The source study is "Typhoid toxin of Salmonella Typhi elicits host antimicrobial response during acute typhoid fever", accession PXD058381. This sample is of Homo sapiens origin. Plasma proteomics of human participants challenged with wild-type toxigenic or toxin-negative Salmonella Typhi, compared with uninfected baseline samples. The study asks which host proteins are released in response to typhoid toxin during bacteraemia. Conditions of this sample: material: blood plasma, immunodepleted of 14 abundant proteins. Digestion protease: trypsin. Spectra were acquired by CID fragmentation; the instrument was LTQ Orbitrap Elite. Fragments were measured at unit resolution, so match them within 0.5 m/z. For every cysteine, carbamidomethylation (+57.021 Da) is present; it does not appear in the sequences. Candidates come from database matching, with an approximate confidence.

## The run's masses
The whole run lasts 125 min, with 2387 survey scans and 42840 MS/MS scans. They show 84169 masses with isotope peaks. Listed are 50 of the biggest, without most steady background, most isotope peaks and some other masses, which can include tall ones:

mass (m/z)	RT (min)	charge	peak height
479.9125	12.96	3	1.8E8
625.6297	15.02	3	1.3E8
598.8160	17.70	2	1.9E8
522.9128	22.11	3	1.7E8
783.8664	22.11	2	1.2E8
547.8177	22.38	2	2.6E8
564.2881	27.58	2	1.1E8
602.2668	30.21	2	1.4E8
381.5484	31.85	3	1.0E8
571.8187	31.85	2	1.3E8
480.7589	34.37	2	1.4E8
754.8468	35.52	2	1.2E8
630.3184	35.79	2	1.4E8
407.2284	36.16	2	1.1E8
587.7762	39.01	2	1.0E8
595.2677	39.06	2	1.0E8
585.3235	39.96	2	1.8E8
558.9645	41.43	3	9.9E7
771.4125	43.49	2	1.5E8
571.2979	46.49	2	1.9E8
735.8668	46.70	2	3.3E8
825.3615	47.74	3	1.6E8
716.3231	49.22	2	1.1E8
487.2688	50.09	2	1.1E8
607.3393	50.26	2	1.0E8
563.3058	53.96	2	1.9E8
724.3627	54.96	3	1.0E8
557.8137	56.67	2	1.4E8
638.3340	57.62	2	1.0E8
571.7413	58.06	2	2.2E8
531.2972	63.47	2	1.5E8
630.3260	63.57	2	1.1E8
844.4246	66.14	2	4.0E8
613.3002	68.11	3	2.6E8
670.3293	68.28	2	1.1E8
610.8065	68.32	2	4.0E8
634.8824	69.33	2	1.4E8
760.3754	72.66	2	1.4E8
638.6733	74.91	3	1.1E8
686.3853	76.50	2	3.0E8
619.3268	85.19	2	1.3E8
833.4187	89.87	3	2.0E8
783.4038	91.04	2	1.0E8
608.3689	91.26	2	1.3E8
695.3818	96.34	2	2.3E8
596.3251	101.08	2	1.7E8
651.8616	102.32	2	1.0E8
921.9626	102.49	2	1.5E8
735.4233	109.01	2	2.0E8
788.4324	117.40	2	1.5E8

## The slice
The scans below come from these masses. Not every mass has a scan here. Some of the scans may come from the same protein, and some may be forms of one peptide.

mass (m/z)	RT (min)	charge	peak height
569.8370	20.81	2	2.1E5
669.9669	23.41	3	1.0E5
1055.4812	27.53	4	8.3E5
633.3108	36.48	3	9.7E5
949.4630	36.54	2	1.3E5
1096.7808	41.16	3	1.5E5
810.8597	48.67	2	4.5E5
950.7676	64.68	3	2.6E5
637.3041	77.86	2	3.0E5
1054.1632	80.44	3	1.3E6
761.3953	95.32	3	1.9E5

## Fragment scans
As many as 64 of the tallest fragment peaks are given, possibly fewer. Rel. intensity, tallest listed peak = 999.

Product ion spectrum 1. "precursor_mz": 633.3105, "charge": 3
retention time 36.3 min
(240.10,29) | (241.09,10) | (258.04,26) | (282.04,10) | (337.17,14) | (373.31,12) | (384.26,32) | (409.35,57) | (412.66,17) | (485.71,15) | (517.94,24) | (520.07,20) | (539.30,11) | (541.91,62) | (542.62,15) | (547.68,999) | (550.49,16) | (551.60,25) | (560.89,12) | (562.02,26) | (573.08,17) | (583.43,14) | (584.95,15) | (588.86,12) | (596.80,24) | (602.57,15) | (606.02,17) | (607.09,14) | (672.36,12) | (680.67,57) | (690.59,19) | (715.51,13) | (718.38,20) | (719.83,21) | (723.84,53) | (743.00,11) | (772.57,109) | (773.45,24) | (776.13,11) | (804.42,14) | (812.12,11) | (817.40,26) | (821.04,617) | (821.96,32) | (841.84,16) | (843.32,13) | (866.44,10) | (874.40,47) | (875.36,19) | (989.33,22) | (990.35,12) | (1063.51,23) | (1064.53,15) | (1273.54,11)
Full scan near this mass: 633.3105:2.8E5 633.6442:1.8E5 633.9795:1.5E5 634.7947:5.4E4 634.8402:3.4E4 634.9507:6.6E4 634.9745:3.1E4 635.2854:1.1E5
Likeliest peptide: EQPPSLTRN(+0.98)GPLSCGQR - 0.99
Marked peaks: 240.10 is b2-H2O, 258.04 is b2, 409.35 is y7²⁺, 547.68 is y15³⁺, 723.84 is y13²⁺, 772.57 is y14²⁺, 817.40 is y7, 821.04 is y15²⁺, 874.40 is y8, 875.36 is y8 13C, 989.33 is y9, 990.35 is y9 13C, 1063.51 is b10-H2O, 1064.53 is b10-H2O 13C

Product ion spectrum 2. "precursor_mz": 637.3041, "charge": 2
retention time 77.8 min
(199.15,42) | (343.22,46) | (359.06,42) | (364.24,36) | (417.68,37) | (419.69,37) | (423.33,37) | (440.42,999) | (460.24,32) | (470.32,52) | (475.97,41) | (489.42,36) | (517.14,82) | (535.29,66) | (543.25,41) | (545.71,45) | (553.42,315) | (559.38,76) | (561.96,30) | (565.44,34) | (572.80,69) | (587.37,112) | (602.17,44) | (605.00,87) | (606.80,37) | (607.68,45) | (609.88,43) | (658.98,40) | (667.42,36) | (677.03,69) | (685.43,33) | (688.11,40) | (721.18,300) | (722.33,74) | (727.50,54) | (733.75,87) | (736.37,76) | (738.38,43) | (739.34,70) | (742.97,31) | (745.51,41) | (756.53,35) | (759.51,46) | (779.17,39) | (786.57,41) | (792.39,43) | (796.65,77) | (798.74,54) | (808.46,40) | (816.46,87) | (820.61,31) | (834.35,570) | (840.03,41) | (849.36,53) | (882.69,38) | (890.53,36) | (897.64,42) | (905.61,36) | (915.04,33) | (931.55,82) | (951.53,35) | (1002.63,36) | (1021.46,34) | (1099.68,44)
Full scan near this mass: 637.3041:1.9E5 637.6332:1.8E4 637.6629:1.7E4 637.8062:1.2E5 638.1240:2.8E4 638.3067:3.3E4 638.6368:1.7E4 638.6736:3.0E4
Likeliest peptide: (+27.99)-CTSTGWIPAPR - 0.90
Marked peaks: 343.22 is y3, 359.06 is b3-H2O, 423.33 is y4-NH3, 440.42 is y4, 460.24 is b4-H2O, 517.14 is b5-H2O, 535.29 is b5, 553.42 is y5, 721.18 is b6, 722.33 is b6 13C, 739.34 is y6, 796.65 is y7, 816.46 is b7-H2O, 834.35 is b7, 897.64 is y8, 931.55 is b8, 1002.63 is b9, 1099.68 is b10

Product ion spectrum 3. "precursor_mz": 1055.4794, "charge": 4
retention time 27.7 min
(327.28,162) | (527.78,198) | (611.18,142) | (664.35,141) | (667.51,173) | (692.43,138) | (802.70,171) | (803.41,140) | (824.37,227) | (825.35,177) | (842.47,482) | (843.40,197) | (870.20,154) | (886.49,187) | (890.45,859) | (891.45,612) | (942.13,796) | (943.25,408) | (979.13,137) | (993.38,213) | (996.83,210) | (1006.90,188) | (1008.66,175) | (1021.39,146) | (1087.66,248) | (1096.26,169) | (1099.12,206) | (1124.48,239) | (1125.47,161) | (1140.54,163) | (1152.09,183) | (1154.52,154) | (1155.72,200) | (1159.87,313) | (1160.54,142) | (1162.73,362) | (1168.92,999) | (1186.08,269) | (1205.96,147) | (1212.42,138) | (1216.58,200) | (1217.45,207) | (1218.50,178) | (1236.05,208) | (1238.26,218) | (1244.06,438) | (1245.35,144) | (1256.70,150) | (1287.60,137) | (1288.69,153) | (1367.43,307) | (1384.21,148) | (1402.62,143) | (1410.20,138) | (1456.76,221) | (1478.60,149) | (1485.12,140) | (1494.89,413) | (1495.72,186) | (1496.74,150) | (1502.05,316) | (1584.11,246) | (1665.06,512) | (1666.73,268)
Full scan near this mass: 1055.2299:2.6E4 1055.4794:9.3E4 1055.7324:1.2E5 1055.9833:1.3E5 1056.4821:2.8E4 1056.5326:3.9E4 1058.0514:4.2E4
Likeliest peptide: none found

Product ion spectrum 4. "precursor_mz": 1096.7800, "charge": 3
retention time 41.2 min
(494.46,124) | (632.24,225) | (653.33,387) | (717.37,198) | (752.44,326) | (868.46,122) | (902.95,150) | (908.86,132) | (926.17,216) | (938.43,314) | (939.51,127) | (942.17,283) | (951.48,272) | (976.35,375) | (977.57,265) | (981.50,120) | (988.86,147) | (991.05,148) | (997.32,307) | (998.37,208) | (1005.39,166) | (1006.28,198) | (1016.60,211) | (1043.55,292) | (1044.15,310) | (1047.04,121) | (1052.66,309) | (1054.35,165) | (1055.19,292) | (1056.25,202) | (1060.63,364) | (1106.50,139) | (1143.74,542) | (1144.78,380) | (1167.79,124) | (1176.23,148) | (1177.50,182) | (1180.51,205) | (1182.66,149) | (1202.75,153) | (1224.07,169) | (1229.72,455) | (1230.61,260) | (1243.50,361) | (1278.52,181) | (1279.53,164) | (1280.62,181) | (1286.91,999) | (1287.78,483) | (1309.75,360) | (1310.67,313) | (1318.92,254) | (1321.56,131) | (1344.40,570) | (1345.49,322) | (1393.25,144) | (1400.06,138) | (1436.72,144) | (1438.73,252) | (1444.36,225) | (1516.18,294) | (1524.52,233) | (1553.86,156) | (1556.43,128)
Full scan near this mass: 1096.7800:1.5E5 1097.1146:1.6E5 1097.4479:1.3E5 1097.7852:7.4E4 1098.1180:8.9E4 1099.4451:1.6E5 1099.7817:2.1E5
Likeliest peptide: KLCSLDNGDCDQFCHEEQNSVVCSCAR - 0.99
Marked peaks: 653.33 is y5, 717.37 is b6, 752.44 is y6, 868.46 is y14²⁺, 926.17 is b15²⁺, 938.43 is y8, 939.51 is y8 13C, 942.17 is y15²⁺, 981.50 is b16-H2O²⁺, 1006.28 is y16²⁺, 1016.60 is y25³⁺, 1052.66 is y9, 1055.19 is b17²⁺, 1143.74 is y18²⁺, 1176.23 is b19²⁺, 1180.51 is y10, 1229.72 is y20²⁺, 1278.52 is b11, 1279.53 is b11 13C, 1286.91 is y21²⁺, 1309.75 is y11, 1310.67 is y11 13C, 1318.92 is b22²⁺, 1344.40 is y22²⁺, 1438.73 is y12, 1444.36 is y24²⁺, 1524.52 is y25²⁺, 1553.86 is b13

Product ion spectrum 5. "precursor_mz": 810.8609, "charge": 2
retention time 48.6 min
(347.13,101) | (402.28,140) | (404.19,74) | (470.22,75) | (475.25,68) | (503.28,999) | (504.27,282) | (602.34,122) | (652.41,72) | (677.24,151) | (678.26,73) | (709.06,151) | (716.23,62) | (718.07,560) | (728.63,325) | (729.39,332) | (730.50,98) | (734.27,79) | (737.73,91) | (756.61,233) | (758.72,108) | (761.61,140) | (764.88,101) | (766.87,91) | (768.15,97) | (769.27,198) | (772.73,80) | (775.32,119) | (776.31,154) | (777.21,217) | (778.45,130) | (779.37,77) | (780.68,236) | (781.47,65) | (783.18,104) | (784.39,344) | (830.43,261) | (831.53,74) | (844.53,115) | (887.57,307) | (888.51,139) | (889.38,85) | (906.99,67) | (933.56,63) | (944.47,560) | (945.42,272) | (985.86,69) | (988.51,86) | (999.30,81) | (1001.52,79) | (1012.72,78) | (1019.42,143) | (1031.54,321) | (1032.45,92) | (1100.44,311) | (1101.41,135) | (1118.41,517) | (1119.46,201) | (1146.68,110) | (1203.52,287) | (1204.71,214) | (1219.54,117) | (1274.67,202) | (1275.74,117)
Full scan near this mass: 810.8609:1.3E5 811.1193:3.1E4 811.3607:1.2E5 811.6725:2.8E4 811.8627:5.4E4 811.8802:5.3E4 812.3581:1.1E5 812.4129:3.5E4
Likeliest peptide: DACAGDSGGPMVTLNR - 0.99
Marked peaks: 347.13 is b3, 402.28 is y3, 475.25 is b5, 503.28 is y4, 504.27 is y4 13C, 602.34 is y5, 677.24 is b7, 678.26 is b7 13C, 716.23 is b8-H2O, 718.07 is y14²⁺, 734.27 is b8, 830.43 is y7, 831.53 is y7 13C, 887.57 is y8, 888.51 is y8 13C, 944.47 is y9, 945.42 is y9 13C, 1019.42 is b11, 1031.54 is y10, 1032.45 is y10 13C, 1100.44 is b12-H2O, 1101.41 is b12-H2O 13C, 1118.41 is b12, 1119.46 is b12 13C, 1146.68 is y11, 1203.52 is y12, 1204.71 is y12 13C, 1219.54 is b13, 1274.67 is y13, 1275.74 is y13 13C

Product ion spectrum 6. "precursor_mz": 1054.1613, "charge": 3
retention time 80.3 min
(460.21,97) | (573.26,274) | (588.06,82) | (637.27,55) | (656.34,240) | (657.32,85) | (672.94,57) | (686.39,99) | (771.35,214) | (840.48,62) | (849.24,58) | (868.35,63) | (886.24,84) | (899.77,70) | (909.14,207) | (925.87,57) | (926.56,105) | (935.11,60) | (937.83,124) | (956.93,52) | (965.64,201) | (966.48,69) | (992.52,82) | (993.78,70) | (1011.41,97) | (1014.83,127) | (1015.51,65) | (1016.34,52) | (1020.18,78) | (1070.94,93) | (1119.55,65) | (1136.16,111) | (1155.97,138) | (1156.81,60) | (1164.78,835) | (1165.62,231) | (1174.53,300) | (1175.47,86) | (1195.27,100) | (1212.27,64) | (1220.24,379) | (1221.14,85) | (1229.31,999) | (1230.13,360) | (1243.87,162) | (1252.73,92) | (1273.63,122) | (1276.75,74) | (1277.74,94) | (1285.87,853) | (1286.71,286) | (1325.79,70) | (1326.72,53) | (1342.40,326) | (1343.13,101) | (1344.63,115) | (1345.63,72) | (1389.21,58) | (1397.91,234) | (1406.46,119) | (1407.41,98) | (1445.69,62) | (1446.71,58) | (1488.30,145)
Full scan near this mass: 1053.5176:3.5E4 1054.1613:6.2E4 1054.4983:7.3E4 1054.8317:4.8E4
Likeliest peptide: QGYQLIEGNQVLHSFTAVCQDDGTWHR picked at isotope +1 - 0.85; else something unlisted - 0.15
Marked peaks: 460.21 is b4-NH3, 573.26 is b5-NH3, 588.06 is y9²⁺, 637.27 is y10²⁺, 656.34 is y5, 657.32 is y5 13C, 686.39 is b6-NH3, 771.35 is y6, 840.48 is y14²⁺, 868.35 is y7-H2O, 909.14 is y15²⁺, 935.11 is b17-H2O²⁺, 937.83 is y24³⁺, 965.64 is y16²⁺, 992.52 is y25³⁺, 993.78 is b18²⁺, 1011.41 is y26³⁺, 1014.83 is y17²⁺, 1136.16 is y19²⁺, 1164.78 is y20²⁺, 1174.53 is y9, 1175.47 is y9 13C, 1195.27 is b21²⁺, 1220.24 is y21-H2O²⁺, 1229.31 is y21²⁺, 1252.73 is b22²⁺, 1273.63 is y10, 1276.75 is y22-H2O²⁺, 1285.87 is y22²⁺, 1325.79 is b12-H2O, 1342.40 is y23²⁺, 1344.63 is y11, 1345.63 is y11 13C, 1406.46 is y24²⁺, 1445.69 is y12, 1446.71 is y12 13C

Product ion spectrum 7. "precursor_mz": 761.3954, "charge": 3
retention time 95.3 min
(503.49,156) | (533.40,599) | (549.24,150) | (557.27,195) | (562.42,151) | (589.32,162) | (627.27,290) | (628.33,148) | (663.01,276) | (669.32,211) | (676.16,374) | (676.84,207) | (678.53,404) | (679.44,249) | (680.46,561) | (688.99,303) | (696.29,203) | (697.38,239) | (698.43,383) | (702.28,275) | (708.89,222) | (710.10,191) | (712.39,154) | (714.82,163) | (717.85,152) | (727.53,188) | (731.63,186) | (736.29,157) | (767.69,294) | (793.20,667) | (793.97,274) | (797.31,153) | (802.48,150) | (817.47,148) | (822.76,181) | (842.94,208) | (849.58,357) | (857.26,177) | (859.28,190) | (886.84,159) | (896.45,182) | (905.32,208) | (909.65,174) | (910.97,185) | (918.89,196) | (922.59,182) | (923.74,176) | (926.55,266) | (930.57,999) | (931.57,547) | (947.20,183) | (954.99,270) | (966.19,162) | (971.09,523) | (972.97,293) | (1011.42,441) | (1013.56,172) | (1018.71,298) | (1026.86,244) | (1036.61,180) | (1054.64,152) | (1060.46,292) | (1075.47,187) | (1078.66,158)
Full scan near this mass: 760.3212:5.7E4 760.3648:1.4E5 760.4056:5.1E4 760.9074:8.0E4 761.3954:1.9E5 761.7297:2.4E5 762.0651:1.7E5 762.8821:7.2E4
Likeliest peptide: DILNQITKPN(+0.98)DVYSFSLASR - 0.60; else DILN(+0.98)QITKPNDVYSFSLASR - 0.20; else DILNQ(+0.98)ITKPNDVYSFSLASR - 0.05
These differ only in where the modification sits.
Marked peaks (first sequence): 533.40 is y5, 676.84 is b12²⁺, 680.46 is y6, 697.38 is b6, 793.20 is b14-H2O²⁺ or y14²⁺, 926.55 is b8, 930.57 is y8, 931.57 is y8 13C, 971.09 is y17²⁺, 1011.42 is b18²⁺, 1054.64 is b19²⁺

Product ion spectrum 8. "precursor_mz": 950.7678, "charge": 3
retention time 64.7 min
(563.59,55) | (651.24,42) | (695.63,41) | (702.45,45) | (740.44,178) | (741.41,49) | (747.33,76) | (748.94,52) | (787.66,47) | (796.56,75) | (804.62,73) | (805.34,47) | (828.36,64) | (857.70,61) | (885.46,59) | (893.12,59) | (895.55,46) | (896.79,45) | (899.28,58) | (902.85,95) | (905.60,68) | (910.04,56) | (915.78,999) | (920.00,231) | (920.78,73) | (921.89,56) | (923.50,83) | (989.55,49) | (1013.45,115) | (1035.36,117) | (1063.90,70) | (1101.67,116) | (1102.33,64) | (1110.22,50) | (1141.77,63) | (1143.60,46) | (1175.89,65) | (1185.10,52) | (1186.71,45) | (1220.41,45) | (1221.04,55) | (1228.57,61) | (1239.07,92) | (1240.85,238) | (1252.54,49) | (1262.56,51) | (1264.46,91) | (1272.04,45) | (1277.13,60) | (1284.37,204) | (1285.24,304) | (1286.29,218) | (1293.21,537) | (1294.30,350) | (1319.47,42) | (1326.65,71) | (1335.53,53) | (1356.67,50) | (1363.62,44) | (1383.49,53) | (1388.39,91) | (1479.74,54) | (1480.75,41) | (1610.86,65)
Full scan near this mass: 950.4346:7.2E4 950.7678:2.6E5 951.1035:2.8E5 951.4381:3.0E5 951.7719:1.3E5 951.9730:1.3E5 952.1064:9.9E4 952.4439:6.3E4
Likeliest peptide: unassigned

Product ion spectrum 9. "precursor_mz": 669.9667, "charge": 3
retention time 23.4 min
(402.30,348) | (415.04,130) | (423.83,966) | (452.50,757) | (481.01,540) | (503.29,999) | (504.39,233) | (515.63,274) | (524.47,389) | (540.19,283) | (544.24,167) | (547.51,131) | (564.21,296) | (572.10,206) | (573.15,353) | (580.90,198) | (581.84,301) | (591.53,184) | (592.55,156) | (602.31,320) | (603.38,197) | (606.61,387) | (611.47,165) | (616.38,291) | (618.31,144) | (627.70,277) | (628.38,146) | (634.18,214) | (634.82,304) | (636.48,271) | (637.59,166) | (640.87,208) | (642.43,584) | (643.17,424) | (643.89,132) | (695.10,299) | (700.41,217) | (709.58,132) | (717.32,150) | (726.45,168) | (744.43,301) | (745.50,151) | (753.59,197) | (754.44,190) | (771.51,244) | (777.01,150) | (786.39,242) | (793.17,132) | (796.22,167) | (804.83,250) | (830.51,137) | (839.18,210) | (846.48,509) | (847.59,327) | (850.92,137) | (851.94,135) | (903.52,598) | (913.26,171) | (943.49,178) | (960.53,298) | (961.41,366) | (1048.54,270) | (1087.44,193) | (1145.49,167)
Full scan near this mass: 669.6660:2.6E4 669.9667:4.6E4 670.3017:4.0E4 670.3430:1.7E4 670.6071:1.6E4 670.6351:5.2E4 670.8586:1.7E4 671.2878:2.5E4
Relative to scan 5, this peptide measures about 387.17 Da heavier. The peaks in common include that scan's y3, y4 and y5.
Likeliest peptide: EGGKDACAGDSGGPM(+15.99)VTLNR - 0.90
Marked peaks: 402.30 is y3, 423.83 is b9²⁺ or y7²⁺, 452.50 is y8²⁺, 481.01 is y9²⁺ or b10²⁺, 503.29 is y4, 504.39 is y4 13C, 524.47 is y10²⁺, 544.24 is b12-H2O²⁺, 581.84 is y11²⁺ or b13²⁺, 602.31 is y5, 744.43 is b16-H2O²⁺, 753.59 is b16²⁺, 846.48 is y7, 847.59 is y7 13C, 903.52 is y8, 943.49 is y9-NH3, 960.53 is y9, 961.41 is b10, 1087.44 is b12-H2O

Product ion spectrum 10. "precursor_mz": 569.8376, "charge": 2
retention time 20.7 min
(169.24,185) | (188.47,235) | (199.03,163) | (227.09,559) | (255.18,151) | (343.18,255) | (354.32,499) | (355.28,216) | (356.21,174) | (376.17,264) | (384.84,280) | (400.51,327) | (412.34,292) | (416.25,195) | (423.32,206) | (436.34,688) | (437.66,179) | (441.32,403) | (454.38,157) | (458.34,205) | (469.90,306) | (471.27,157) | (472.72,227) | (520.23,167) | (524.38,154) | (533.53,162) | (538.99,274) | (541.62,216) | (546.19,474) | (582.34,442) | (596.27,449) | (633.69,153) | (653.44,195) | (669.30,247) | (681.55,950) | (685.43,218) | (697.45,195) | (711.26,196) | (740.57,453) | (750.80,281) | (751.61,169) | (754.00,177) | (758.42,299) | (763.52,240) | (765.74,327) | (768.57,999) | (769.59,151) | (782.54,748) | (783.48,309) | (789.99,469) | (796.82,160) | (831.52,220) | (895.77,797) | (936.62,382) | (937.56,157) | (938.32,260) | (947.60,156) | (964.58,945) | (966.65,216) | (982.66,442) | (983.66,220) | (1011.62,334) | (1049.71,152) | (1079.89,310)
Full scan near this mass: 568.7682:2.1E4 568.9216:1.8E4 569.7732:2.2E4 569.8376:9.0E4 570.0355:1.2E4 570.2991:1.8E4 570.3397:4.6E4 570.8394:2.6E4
Likeliest peptide: RSIPQVSPVR - 0.99
Marked peaks: 436.34 is b4-H2O, 454.38 is b4, 458.34 is y4, 582.34 is b5, 681.55 is b6, 685.43 is y6, 768.57 is b7, 769.59 is b7 13C, 782.54 is y7, 783.48 is y7 13C, 895.77 is y8, 947.60 is b9-NH3, 964.58 is b9, 982.66 is y9, 983.66 is y9 13C

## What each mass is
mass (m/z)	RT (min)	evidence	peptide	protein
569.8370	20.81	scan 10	RSIPQVSPVR	CPN1
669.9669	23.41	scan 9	EGGKDACAGDSGGPM(+15.99)VTLNR	MASP1
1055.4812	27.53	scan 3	no label	-
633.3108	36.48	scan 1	EQPPSLTRN(+0.98)GPLSCGQR	F12
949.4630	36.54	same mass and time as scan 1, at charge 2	EQPPSLTRN(+0.98)GPLSCGQR	F12
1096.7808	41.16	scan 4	KLCSLDNGDCDQFCHEEQNSVVCSCAR	F10
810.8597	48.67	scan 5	DACAGDSGGPMVTLNR	MASP1
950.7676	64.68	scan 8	no label	-
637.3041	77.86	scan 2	(+27.99)-CTSTGWIPAPR	CFH
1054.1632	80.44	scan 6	QGYQLIEGNQVLHSFTAVCQDDGTWHR picked at isotope +1	C1R
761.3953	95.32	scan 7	DILNQITKPN(+0.98)DVYSFSLASR (site uncertain)	SERPINB14 of Gallus gallus, a contaminant

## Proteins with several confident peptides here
- Scans 5 and 9: 2 peptides of Mannan-binding lectin serine protease 1 (MASP1, P48740). These scans cover residues 636-655 of its 699 residues.